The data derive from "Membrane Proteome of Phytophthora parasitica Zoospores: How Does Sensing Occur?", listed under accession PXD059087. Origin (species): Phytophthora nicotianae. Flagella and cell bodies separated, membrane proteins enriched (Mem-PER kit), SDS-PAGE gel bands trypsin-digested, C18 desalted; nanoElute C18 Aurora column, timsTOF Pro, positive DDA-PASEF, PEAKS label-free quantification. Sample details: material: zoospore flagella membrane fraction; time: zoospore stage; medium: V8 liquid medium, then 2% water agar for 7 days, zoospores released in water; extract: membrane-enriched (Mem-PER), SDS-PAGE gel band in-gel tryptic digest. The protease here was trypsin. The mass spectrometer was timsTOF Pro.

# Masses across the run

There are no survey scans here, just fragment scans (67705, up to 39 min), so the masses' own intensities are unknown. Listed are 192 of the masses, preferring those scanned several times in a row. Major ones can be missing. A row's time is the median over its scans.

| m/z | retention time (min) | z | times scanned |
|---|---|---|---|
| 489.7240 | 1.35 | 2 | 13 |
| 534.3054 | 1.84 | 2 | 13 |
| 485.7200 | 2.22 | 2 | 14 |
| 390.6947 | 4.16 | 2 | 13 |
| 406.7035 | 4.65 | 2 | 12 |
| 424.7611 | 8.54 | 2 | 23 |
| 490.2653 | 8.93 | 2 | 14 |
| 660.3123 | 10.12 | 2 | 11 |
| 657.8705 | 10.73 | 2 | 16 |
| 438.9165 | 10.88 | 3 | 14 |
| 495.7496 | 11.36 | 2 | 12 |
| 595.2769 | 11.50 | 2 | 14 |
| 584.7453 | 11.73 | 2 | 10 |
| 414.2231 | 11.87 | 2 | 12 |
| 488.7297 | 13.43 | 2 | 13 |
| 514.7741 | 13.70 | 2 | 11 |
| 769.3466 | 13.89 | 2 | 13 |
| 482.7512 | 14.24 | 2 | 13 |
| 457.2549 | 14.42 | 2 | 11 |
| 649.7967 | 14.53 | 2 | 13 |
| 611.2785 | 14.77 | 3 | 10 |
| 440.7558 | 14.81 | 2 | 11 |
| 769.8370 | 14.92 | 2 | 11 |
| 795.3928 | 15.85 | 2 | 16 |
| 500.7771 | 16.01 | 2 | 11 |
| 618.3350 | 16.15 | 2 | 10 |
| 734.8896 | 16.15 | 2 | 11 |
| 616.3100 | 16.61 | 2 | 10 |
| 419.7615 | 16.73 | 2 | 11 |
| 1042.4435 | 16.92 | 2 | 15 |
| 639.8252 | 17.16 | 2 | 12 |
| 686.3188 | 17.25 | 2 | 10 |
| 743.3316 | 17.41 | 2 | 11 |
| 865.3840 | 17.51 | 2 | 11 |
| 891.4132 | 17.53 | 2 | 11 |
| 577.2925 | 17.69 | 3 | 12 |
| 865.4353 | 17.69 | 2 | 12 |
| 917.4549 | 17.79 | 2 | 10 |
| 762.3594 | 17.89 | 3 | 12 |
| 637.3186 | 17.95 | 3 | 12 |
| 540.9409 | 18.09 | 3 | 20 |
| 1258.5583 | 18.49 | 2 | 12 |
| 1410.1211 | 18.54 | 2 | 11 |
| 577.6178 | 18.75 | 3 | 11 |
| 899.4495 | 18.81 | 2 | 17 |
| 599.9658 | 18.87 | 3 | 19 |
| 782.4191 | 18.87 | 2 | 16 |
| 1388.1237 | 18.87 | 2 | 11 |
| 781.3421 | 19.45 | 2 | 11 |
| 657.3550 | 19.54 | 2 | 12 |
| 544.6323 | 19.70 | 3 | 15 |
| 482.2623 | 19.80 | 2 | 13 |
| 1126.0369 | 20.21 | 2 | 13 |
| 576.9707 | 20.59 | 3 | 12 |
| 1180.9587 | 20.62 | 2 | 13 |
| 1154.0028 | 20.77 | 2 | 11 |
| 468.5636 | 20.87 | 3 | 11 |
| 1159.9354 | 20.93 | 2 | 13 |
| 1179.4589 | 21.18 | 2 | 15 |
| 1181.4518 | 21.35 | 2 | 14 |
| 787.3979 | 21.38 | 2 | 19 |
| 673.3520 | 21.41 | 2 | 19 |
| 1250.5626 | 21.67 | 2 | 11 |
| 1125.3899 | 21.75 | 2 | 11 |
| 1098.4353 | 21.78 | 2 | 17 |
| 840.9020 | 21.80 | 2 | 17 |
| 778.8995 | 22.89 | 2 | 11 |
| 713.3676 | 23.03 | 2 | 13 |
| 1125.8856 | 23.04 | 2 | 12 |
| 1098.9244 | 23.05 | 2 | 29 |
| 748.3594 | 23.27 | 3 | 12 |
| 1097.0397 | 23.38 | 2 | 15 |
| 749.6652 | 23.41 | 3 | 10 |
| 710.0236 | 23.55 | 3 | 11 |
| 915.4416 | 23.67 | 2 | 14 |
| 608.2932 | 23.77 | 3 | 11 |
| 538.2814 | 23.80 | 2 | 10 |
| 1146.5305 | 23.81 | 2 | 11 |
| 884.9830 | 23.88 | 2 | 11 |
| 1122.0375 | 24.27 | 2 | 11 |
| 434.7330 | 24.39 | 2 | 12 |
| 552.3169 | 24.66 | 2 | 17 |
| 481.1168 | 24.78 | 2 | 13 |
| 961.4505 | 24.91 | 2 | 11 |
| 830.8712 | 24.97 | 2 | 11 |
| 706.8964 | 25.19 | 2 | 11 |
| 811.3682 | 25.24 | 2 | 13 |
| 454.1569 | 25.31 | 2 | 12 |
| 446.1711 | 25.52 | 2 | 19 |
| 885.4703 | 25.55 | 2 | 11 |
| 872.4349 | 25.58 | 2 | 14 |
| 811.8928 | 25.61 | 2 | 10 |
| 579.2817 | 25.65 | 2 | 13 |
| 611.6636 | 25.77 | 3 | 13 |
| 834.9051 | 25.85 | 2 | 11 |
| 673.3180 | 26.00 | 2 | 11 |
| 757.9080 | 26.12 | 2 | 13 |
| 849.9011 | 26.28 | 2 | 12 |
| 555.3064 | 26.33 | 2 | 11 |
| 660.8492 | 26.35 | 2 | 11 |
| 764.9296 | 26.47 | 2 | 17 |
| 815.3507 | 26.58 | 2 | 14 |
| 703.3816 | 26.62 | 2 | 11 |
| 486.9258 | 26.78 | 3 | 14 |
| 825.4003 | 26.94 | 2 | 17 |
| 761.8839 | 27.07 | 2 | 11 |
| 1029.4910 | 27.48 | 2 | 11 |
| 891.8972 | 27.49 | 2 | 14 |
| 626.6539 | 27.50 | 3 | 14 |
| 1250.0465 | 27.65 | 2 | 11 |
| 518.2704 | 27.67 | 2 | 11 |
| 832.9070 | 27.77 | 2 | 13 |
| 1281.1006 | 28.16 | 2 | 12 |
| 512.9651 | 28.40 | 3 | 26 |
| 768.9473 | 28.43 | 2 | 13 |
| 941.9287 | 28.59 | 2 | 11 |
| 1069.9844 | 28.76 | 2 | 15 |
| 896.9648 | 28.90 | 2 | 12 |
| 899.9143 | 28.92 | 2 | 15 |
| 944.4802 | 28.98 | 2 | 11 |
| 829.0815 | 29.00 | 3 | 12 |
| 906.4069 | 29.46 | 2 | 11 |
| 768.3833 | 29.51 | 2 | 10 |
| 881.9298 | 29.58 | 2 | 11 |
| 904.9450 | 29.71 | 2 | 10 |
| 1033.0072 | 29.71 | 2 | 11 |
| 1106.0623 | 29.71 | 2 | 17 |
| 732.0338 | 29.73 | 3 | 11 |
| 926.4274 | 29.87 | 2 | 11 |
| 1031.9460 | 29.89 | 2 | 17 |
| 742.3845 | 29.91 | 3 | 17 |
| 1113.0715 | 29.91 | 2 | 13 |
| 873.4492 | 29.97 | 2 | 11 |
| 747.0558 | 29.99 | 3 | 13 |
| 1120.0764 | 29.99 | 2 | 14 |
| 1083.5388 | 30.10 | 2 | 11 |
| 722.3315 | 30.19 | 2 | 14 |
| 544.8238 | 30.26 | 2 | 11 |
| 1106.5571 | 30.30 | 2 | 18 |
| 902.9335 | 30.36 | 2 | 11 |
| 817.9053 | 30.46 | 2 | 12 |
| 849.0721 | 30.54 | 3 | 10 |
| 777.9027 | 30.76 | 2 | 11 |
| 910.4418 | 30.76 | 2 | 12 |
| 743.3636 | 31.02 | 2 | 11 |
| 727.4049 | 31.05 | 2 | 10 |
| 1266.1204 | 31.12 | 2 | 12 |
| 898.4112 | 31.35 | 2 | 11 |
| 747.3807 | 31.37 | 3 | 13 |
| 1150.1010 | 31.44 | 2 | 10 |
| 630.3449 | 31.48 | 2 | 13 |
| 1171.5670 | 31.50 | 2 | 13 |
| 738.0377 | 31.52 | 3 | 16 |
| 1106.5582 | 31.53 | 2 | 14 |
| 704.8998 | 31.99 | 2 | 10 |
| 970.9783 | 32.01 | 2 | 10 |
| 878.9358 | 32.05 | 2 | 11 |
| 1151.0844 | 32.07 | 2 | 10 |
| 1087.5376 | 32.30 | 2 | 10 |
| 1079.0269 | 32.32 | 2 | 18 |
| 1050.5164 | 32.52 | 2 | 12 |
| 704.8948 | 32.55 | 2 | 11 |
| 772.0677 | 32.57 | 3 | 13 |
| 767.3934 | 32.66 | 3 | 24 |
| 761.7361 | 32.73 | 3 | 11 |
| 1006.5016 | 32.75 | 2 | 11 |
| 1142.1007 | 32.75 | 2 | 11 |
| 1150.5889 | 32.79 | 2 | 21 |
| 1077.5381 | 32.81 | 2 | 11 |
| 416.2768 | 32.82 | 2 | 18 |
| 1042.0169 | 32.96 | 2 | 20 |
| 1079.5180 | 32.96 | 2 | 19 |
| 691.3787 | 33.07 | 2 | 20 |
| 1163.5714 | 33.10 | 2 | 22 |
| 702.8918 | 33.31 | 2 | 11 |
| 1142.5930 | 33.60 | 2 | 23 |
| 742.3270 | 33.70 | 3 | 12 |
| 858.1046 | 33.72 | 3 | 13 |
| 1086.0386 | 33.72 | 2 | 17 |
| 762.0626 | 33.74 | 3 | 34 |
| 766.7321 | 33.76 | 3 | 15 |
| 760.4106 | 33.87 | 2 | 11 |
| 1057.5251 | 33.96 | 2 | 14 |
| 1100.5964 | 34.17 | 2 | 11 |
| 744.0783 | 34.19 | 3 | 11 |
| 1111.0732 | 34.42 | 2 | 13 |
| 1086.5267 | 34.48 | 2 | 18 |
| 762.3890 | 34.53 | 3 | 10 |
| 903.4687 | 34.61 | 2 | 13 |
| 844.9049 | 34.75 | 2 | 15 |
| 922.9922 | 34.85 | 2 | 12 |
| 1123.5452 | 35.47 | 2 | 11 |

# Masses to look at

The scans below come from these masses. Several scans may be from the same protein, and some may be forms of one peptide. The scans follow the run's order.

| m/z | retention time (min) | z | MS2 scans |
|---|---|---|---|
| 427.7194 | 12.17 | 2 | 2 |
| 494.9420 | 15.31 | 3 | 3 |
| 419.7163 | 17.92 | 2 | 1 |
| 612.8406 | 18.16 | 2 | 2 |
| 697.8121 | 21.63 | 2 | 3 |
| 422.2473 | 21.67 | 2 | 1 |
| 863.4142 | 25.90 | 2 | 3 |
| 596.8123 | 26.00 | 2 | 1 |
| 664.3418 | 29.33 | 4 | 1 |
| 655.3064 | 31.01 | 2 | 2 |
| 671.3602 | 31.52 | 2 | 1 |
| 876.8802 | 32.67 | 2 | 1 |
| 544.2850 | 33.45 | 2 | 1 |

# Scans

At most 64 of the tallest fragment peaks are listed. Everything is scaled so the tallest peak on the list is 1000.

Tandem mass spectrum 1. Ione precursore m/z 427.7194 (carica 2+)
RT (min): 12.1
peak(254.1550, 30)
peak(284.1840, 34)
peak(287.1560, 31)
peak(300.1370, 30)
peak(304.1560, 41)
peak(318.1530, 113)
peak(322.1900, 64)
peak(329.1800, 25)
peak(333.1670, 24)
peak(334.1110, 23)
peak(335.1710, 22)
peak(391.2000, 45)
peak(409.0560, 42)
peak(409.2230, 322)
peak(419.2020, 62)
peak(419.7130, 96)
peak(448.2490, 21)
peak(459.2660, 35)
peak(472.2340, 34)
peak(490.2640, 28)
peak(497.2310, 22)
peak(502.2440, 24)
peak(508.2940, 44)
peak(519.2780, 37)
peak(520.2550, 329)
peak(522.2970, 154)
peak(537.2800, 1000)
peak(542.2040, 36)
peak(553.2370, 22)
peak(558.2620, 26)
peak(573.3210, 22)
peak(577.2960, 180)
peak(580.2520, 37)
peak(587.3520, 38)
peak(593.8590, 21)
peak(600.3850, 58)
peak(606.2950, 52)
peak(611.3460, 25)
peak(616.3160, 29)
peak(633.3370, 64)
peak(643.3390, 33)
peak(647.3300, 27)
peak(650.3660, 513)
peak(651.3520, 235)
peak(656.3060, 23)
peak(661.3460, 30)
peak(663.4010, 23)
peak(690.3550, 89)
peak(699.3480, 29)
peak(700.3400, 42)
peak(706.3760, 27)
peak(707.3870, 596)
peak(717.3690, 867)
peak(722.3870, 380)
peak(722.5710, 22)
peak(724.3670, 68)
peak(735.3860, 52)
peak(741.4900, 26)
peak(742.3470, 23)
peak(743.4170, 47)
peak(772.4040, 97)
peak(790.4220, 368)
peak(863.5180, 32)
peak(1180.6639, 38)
Peptide call: M[Oxidation]GLQSFR (90%)
From: Beta-glucosidase 26 (AM587_10010613, A0A0W8DZU4)
Peak annotations: 300.1370 b3-18, 318.1530 b3, 322.1900 y2, 409.2230 y3, 419.2020 prec-17^2, 519.2780 y4-18, 520.2550 y4-17, 537.2800 y4, 616.3160 b6-64, 633.3370 y5-17, 650.3660 y5, 690.3550 y6-17, 707.3870 y6

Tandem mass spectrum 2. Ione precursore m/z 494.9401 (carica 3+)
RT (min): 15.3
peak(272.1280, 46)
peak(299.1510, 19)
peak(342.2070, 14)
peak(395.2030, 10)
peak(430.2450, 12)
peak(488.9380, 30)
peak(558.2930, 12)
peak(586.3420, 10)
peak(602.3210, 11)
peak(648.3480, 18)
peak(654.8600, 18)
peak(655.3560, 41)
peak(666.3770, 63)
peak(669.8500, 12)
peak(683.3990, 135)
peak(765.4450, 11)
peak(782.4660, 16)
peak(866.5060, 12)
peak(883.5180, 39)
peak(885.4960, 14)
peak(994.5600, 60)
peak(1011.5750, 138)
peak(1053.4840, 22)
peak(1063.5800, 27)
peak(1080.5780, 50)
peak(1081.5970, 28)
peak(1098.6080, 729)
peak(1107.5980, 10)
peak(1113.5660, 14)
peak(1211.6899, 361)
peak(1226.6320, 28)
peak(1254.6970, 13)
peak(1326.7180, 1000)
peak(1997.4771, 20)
Peptide call: GVDISQTVPGTRPR (99%)
From: Beta-glucosidase 26 (AM587_10010613, A0A0W8DZU4)
Peak annotations: 272.1280 b3, 342.2070 y6^2, 488.9380 prec-18^3, 586.3420 y5, 654.8600 b13^2, 655.3560 y12-17^2, 666.3770 y6-17, 683.3990 y6, 765.4450 y7-17, 782.4660 y7, 883.5180 y8, 994.5600 y9-17, 1011.5750 y9, 1081.5970 y10-17, 1098.6080 y10, 1211.6899 y11, 1326.7180 y12

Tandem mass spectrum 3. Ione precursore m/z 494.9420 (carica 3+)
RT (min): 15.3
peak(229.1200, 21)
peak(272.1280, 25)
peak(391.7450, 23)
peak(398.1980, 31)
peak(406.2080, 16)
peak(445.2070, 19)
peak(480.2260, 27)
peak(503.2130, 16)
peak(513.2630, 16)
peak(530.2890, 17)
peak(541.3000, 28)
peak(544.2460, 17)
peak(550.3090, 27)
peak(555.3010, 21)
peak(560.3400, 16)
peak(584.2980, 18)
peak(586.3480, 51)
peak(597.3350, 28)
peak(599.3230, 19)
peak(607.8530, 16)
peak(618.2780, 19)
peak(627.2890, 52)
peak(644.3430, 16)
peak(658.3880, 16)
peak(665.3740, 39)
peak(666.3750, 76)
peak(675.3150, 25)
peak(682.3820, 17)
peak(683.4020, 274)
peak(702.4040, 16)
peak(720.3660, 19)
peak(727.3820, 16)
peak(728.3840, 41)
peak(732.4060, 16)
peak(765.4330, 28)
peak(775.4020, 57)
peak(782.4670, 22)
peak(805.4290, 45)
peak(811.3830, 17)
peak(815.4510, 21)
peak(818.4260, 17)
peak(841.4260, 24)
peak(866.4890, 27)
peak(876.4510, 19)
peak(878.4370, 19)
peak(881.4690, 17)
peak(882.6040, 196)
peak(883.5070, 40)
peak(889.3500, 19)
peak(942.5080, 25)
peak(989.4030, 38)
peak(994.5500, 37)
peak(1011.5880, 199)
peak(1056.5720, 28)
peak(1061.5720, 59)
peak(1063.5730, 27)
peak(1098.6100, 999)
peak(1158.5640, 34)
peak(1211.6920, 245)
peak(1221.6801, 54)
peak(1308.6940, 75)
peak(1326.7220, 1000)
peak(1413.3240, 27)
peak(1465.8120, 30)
Same precursor as scan 2 and at about the same time. Shared peaks include scan 2's y5, y6, y7, y8, y9, y10, y11 and y12.
Peptide call: GVDISQTVPGTRPR (99%)
From: Beta-glucosidase 26 (AM587_10010613, A0A0W8DZU4)
Peak annotations: 229.1200 internal-DI, 272.1280 b3, 391.7450 y7^2, 541.3000 y10-17^2, 586.3480 y5, 597.3350 y11-18^2, 666.3750 y6-17, 683.4020 y6, 765.4330 y7-17, 782.4670 y7, 866.4890 y8-17, 883.5070 y8, 994.5500 y9-17, 1011.5880 y9, 1098.6100 y10, 1211.6920 y11, 1308.6940 b13, 1326.7220 y12

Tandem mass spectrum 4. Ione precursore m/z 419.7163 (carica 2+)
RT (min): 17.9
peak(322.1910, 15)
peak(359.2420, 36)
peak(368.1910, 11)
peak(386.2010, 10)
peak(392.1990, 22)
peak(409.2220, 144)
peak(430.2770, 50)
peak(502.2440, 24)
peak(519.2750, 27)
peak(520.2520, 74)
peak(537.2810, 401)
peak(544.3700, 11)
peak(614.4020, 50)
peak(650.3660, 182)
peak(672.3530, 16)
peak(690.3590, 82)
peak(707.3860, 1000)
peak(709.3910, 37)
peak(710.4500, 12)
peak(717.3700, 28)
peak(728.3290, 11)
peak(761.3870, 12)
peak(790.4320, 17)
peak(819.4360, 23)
Compared with scan 1, this peptide measures about 16.01 Da lighter. Recurring here: that scan's y2, y3, y4, y5 and y6.
Peptide call: MGLQSFR (99%)
From: Beta-glucosidase 26 (AM587_10010613, A0A0W8DZU4)
Peak annotations: 322.1910 y2, 392.1990 y3-17, 409.2220 y3, 519.2750 y4-18, 520.2520 y4-17, 537.2810 y4, 650.3660 y5, 690.3590 y6-17, 707.3860 y6

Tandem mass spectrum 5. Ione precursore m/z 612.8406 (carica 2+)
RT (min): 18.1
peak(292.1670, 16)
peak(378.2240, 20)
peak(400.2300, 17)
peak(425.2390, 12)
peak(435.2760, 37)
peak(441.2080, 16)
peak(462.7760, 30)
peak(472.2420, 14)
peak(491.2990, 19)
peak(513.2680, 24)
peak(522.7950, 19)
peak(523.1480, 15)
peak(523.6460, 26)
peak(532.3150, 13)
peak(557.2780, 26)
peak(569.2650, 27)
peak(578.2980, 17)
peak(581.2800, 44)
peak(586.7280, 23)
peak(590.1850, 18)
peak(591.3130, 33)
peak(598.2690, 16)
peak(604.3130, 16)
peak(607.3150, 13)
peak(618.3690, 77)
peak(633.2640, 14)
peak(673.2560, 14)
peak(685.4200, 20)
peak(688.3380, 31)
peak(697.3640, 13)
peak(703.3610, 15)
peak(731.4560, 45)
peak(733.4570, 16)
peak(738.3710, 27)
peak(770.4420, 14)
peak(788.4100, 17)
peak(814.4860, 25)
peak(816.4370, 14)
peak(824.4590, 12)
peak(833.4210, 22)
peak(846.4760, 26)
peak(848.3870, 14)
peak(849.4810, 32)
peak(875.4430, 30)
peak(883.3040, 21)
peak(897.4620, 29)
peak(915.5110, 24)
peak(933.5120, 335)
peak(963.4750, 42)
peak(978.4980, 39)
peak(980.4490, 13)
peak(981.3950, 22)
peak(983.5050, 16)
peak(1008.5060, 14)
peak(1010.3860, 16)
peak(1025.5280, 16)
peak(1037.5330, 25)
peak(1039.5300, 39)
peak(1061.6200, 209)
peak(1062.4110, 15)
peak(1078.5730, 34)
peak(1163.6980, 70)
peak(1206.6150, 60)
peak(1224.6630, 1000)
Peptide call: YKSDIQLMVK (99%)
From: Beta-glucosidase 26 (AM587_10010613, A0A0W8DZU4)
Peak annotations: 292.1670 b2, 522.7950 y9-17^2, 607.3150 b5, 618.3690 y5, 731.4560 y6, 846.4760 y7, 915.5110 y8-18, 933.5120 y8, 1061.6200 y9, 1078.5730 b9

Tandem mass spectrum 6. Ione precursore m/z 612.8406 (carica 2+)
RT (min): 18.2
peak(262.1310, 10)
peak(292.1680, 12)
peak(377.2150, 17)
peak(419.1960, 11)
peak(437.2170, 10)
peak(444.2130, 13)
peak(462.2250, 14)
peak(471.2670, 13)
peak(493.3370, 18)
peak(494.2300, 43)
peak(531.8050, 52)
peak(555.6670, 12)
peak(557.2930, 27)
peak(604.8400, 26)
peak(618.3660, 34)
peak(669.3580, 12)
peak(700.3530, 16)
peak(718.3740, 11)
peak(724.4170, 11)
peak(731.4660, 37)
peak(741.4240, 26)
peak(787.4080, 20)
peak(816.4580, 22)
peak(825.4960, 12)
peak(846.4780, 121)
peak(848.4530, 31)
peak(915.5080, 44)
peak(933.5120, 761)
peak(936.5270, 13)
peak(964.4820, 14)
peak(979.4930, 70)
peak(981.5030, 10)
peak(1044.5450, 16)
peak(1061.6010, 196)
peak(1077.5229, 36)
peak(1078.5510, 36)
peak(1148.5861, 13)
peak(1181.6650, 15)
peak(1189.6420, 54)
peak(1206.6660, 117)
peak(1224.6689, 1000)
Same precursor as scan 5 and at about the same time. Shared peaks include scan 5's b2, b9, y5, y7, y8 and y9.
Peptide call: YKSDIQLMVK (99%)
From: Beta-glucosidase 26 (AM587_10010613, A0A0W8DZU4)
Peak annotations: 292.1680 b2, 377.2150 y3, 444.2130 internal-SDIQ, 494.2300 b4, 618.3660 y5, 846.4780 y7, 848.4530 b7, 915.5080 y8-18, 933.5120 y8, 979.4930 b8, 1061.6010 y9, 1078.5510 b9, 1224.6689 prec

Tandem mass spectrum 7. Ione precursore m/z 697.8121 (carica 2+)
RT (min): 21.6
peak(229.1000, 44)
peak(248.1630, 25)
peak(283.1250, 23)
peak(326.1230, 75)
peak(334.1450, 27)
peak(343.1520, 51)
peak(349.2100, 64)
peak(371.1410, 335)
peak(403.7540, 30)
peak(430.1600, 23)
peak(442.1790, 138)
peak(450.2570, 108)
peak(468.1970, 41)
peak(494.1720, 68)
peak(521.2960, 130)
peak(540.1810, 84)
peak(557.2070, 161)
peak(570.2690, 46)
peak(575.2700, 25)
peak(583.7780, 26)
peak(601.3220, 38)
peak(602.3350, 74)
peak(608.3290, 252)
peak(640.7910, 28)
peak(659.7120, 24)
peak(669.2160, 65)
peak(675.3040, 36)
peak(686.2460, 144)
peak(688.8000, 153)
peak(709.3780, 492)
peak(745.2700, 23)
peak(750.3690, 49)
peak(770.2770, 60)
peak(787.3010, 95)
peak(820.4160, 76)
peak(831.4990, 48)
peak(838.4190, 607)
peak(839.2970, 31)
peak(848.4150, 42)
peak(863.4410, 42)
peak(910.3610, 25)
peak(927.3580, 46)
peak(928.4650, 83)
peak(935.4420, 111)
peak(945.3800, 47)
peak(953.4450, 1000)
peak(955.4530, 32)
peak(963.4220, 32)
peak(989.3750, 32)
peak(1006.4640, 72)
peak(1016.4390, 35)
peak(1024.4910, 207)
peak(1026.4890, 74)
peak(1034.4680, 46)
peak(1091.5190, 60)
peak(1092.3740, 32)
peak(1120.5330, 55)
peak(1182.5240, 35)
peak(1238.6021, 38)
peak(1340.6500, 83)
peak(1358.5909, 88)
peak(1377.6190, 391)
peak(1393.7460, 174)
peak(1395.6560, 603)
Peptide call: C[Pyro-carbamidomethyl]LNADETSATTTK (70%)
From: Beta-glucosidase 26 (AM587_10010613, A0A0W8DZU4), if the peptide is right
Peak annotations: 229.1000 a2, 248.1630 y2, 343.1520 a3, 349.2100 y3, 371.1410 b3, 430.1600 internal-NADE, 442.1790 b4, 450.2570 y4, 521.2960 y5, 540.1810 b5-17, 557.2070 b5, 608.3290 y6, 669.2160 b6-17, 686.2460 b6, 688.8000 prec-18^2, 709.3780 y7, 770.2770 b7-17, 787.3010 b7, 820.4160 y8-18, 838.4190 y8, 927.3580 b9-18, 935.4420 y9-18, 945.3800 b9, 953.4450 y9, 1006.4640 y10-18, 1024.4910 y10, 1120.5330 y11-18

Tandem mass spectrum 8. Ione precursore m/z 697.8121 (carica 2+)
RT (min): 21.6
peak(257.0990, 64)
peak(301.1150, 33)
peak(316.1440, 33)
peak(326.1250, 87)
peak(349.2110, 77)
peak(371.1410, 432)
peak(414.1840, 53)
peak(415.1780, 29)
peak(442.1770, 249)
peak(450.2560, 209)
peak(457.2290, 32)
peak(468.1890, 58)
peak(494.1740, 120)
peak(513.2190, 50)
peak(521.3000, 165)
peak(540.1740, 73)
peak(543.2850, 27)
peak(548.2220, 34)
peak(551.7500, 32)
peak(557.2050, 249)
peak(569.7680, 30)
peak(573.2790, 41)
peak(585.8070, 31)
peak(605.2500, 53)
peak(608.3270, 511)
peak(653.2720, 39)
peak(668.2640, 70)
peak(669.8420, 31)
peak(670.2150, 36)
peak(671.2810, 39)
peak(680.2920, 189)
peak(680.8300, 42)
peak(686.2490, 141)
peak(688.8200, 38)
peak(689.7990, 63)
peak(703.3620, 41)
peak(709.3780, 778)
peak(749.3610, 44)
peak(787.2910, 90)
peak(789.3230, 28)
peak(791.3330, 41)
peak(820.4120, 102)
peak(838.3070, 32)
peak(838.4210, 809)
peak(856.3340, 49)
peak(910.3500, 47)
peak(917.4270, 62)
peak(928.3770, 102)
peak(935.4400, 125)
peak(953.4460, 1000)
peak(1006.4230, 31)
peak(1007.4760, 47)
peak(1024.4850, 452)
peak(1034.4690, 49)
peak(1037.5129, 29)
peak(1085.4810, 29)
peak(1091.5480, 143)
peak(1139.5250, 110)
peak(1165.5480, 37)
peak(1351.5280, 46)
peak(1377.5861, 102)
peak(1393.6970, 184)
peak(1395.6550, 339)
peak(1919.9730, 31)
Peptide call: C[Pyro-carbamidomethyl]LNADETSATTTK (75%)
From: Beta-glucosidase 26 (AM587_10010613, A0A0W8DZU4), if the peptide is right
Peak annotations: 257.0990 b2, 301.1150 internal-NAD, 349.2110 y3, 371.1410 b3, 414.1840 a4, 442.1770 b4, 450.2560 y4, 521.3000 y5, 540.1740 b5-17, 557.2050 b5, 569.7680 y11^2, 608.3270 y6, 686.2490 b6, 709.3780 y7, 787.2910 b7, 820.4120 y8-18, 838.4210 y8, 935.4400 y9-18, 953.4460 y9, 1024.4850 y10

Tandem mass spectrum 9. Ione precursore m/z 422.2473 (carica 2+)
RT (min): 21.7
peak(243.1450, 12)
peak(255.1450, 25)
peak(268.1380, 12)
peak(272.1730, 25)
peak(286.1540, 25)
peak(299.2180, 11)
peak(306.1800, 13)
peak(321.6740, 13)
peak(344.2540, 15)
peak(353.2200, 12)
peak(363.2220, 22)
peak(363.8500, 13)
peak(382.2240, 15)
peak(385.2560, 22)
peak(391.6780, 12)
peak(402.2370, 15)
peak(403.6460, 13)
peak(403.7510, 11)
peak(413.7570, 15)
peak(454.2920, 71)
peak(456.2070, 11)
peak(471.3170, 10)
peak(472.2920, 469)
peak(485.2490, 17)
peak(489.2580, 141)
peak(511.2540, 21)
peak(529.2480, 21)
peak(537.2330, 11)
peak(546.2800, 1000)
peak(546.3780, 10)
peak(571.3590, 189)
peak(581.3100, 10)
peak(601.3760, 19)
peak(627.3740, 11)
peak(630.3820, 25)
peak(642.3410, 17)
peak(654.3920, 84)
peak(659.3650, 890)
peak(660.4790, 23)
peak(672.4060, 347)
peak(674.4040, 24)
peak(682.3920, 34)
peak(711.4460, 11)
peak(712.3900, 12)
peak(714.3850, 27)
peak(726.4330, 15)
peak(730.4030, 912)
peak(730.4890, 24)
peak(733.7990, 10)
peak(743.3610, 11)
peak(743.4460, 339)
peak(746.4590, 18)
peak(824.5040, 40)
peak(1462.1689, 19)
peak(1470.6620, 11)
Peptide call: LAIGWQR (90%)
From: Beta-glucosidase 26 (AM587_10010613, A0A0W8DZU4)
Peak annotations: 286.1540 y2-17, 321.6740 y5-17^2, 485.2490 internal-IGWQ, 489.2580 y3, 529.2480 y4-17, 546.2800 y4, 642.3410 y5-17, 659.3650 y5, 730.4030 y6
Probable co-eluting peptide: VATVSLPR, 2+, precursor 421.76. Ions: 272.1730 y2, 385.2560 y3, 571.3590 y5, 672.4060 y6, 743.4460 y7

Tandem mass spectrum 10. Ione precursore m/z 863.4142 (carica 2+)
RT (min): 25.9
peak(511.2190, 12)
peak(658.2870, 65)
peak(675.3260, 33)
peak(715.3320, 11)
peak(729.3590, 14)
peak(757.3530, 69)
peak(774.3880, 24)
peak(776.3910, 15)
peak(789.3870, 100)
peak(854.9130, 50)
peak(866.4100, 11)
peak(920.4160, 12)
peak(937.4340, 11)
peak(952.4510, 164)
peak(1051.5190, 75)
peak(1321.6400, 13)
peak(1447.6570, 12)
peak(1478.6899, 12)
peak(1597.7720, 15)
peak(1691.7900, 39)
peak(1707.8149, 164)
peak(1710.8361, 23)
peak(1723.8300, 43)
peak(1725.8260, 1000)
Peptide call: QIGDNFVYGGDTAVNR (90%)
From: L-type lectin-like domain-containing protein (L914_13573, W2GC14)
Peak annotations: 511.2190 b5-17, 658.2870 b6-17, 715.3320 y7-17, 757.3530 b7-17, 774.3880 b7, 789.3870 y8, 854.9130 prec-17^2, 920.4160 b8-17, 937.4340 b8, 952.4510 y9, 1051.5190 y10, 1597.7720 y15, 1725.8260 prec

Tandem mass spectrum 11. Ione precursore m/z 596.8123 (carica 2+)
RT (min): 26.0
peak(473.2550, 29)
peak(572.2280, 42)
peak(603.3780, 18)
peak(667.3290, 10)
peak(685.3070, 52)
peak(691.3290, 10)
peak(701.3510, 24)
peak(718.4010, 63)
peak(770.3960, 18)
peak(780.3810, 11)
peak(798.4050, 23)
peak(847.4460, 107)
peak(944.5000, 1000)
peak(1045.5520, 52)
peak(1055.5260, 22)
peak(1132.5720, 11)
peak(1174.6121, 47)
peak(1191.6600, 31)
Peptide call: FTPEDTELLK (99%)
From: Beta-glucosidase 26 (AM587_10010613, A0A0W8DZU4)
Peak annotations: 572.2280 b5-18, 603.3780 y5, 685.3070 internal-PEDTEL, 718.4010 y6, 847.4460 y7, 944.5000 y8, 1045.5520 y9

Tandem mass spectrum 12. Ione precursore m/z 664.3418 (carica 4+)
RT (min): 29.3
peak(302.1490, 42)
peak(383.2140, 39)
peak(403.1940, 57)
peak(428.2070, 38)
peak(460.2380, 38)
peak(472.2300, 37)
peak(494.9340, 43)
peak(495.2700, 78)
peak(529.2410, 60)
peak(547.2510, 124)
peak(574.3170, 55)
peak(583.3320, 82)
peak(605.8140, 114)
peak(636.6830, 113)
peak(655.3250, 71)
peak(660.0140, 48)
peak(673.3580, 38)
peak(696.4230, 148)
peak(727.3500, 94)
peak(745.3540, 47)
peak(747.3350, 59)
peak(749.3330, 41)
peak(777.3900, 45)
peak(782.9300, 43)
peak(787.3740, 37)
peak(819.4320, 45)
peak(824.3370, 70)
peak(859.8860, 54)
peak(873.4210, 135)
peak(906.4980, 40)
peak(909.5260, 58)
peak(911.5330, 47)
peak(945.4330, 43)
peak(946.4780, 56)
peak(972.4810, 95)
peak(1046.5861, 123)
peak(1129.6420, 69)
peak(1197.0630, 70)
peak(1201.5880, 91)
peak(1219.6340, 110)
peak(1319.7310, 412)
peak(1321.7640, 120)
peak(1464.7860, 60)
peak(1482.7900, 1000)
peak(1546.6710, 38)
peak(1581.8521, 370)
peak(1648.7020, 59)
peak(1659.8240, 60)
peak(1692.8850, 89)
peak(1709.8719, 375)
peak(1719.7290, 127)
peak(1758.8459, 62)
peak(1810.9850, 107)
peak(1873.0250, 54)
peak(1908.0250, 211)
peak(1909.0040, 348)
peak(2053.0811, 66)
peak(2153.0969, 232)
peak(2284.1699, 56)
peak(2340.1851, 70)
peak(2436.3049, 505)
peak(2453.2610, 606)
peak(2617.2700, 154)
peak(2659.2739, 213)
Peptide call: EAPGFTGSPTQVYTATHNVLLSHAR (99%)
From: Beta-glucosidase 26 (AM587_10010613, A0A0W8DZU4)
Peak annotations: 302.1490 internal-PGF, 383.2140 y3, 494.9340 y13^3, 547.2510 internal-PGFTGS, 574.3170 y10^2, 583.3320 y5, 636.6830 y17^3, 696.4230 y6, 747.3350 b8, 782.9300 y14-17^2, 873.4210 b17^2, 909.5260 y8, 945.4330 b10, 1046.5861 y9, 1129.6420 y10-18, 1319.7310 y12, 1464.7860 y13-18, 1482.7900 y13, 1581.8521 y14, 1692.8850 y15-17, 1810.9850 y16, 1908.0250 y17, 2153.0969 y20, 2340.1851 y22-17

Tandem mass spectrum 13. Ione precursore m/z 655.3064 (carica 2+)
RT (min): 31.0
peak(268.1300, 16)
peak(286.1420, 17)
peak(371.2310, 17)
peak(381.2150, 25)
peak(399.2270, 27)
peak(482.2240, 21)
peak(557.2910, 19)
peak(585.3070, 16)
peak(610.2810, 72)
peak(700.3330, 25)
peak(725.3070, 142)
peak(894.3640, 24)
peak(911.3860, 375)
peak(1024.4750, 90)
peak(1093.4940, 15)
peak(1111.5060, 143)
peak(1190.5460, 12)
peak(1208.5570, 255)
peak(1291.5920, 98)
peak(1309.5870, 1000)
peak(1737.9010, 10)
Peptide call: TPSIWDQFC[Carbamidomethyl]R (99%)
From: Beta-glucosidase 26 (AM587_10010613, A0A0W8DZU4)
Peak annotations: 268.1300 b3-18, 286.1420 b3, 371.2310 a4, 381.2150 b4-18, 399.2270 b4, 482.2240 y3, 585.3070 b5, 610.2810 y4, 700.3330 b6, 725.3070 y5, 894.3640 y6-17, 911.3860 y6, 1024.4750 y7, 1093.4940 y8-18, 1111.5060 y8, 1190.5460 y9-18, 1208.5570 y9

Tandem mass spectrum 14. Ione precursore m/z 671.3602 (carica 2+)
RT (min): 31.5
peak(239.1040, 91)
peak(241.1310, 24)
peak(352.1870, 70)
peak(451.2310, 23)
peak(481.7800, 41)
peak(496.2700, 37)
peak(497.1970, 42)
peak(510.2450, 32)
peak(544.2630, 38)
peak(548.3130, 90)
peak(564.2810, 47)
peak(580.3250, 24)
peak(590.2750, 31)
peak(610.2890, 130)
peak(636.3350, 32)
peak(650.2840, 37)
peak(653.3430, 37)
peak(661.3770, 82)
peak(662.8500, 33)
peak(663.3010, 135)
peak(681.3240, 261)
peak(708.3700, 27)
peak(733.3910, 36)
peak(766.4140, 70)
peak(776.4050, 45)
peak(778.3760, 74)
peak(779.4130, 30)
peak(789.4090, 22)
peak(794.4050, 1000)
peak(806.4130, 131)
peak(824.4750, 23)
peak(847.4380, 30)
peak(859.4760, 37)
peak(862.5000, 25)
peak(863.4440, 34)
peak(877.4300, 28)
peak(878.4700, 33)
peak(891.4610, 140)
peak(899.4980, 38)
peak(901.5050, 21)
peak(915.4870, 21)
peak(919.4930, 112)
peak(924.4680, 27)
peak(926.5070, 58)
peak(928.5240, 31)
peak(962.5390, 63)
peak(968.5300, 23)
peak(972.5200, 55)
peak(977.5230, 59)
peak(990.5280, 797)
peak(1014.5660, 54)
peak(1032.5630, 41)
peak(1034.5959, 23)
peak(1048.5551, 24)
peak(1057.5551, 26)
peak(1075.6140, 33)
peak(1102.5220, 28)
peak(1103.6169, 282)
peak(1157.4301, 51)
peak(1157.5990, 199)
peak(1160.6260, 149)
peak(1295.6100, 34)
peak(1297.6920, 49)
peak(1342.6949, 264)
Peptide call: AITEEHIPVIGY (99%)
From: Beta-glucosidase 26 (AM587_10010613, A0A0W8DZU4)
Peak annotations: 239.1040 y2, 352.1870 y3, 544.2630 b5, 548.3130 y5, 662.8500 prec-17^2, 681.3240 b6, 766.4140 a7, 776.4050 b7-18, 794.4050 b7, 891.4610 b8, 962.5390 a9, 972.5200 b9-18, 990.5280 b9, 1075.6140 a10, 1103.6169 b10, 1157.5990 y10, 1160.6260 b11

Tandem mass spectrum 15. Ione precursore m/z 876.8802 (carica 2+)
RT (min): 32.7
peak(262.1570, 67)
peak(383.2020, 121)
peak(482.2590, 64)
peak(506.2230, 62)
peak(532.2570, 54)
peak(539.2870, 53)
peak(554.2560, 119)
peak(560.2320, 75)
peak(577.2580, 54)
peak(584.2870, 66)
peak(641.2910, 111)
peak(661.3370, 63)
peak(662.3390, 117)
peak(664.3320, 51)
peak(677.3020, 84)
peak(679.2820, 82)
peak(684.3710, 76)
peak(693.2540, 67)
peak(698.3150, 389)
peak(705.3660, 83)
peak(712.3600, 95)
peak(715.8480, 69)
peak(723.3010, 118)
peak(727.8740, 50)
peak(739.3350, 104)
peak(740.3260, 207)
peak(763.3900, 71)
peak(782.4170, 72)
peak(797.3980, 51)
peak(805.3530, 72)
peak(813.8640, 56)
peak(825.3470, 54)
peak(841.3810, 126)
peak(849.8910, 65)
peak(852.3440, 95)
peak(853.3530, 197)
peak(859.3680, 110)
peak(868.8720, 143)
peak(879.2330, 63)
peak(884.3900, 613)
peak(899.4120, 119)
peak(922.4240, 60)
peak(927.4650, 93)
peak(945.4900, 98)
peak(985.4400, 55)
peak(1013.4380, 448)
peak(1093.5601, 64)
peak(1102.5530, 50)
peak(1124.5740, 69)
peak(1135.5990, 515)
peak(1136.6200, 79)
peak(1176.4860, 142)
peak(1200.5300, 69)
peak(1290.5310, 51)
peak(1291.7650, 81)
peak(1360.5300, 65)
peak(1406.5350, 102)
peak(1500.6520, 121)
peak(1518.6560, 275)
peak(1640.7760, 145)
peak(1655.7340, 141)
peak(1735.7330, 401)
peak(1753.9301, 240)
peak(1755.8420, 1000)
Peptide call: SFLDNYEWGSYESR (99%)
From: Beta-glucosidase 26 (AM587_10010613, A0A0W8DZU4)
Peak annotations: 506.2230 internal-LDNY, 554.2560 y4, 560.2320 b5-17, 577.2580 b5, 641.2910 y5, 698.3150 y6, 723.3010 b6-17, 740.3260 b6, 852.3440 b7-17, 884.3900 y7, 1013.4380 y8, 1176.4860 y9, 1290.5310 y10, 1500.6520 y12-18, 1518.6560 y12

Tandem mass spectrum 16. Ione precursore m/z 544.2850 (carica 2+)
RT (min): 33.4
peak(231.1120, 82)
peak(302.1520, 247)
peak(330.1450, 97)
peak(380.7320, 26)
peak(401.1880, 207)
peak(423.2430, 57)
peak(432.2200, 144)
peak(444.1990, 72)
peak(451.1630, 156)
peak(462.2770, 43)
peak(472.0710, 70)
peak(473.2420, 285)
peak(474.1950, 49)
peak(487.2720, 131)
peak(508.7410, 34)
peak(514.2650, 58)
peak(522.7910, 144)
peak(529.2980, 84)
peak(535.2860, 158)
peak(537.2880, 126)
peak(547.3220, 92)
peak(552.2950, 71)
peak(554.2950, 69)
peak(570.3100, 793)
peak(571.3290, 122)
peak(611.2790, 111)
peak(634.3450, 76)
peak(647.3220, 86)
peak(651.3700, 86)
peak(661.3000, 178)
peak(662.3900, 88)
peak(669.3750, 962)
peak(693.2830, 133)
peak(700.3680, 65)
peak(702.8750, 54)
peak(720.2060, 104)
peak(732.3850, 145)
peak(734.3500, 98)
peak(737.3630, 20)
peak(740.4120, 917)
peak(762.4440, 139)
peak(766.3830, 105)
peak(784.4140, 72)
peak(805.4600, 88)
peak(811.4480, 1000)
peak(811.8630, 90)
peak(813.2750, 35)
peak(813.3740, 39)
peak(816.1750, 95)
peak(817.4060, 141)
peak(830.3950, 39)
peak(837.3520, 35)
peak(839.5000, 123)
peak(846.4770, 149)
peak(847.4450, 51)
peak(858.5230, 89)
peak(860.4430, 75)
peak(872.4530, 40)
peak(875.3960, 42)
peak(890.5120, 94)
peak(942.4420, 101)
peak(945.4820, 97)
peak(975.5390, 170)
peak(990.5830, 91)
Peptide call: EFAAVFTFR (99%)
From: L-type lectin-like domain-containing protein (L914_13573, W2GC14)
Peak annotations: 330.1450 b3-18, 401.1880 b4-18, 423.2430 y3, 535.2860 prec-18^2, 552.2950 y4-18, 570.3100 y4, 647.3220 b6-18, 651.3700 y5-18, 669.3750 y5, 740.4120 y6, 766.3830 b7, 811.4480 y7

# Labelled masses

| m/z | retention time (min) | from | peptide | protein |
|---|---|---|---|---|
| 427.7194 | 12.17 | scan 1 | M[Oxidation]GLQSFR | Beta-glucosidase 26 (A0A0W8DZU4) |
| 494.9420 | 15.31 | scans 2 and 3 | GVDISQTVPGTRPR | Beta-glucosidase 26 (A0A0W8DZU4) |
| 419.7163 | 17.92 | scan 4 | MGLQSFR | Beta-glucosidase 26 (A0A0W8DZU4) |
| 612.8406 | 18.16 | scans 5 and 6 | YKSDIQLMVK | Beta-glucosidase 26 (A0A0W8DZU4) |
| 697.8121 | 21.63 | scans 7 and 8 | C[Pyro-carbamidomethyl]LNADETSATTTK (uncertain) | Beta-glucosidase 26 (A0A0W8DZU4), if the peptide is right |
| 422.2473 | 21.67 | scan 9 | LAIGWQR | Beta-glucosidase 26 (A0A0W8DZU4) |
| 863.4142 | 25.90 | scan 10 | QIGDNFVYGGDTAVNR | L-type lectin-like domain-containing protein (W2GC14) |
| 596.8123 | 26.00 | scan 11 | FTPEDTELLK | Beta-glucosidase 26 (A0A0W8DZU4) |
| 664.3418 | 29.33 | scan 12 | EAPGFTGSPTQVYTATHNVLLSHAR | Beta-glucosidase 26 (A0A0W8DZU4) |
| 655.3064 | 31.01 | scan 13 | TPSIWDQFC[Carbamidomethyl]R | Beta-glucosidase 26 (A0A0W8DZU4) |
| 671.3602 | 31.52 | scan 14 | AITEEHIPVIGY | Beta-glucosidase 26 (A0A0W8DZU4) |
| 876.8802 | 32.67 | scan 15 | SFLDNYEWGSYESR | Beta-glucosidase 26 (A0A0W8DZU4) |
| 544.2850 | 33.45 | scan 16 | EFAAVFTFR | L-type lectin-like domain-containing protein (W2GC14) |

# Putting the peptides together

- Scans 1, 2, 3, 4, 5, 6, 9, 11, 12, 13, 14 and 15: 9 peptides of Beta-glucosidase 26 (AM587_10010613, A0A0W8DZU4). These scans cover residues 55-64, 82-98, 208-232, 310-319, 350-356, 359-372, 440-451 and 455-468 of its 582 residues. Scans 7 and 8 may belong here too.
- Scans 10 and 16: 2 peptides of L-type lectin-like domain-containing protein (L914_13573, W2GC14). These scans cover residues 47-62 and 88-96 of its 415 residues.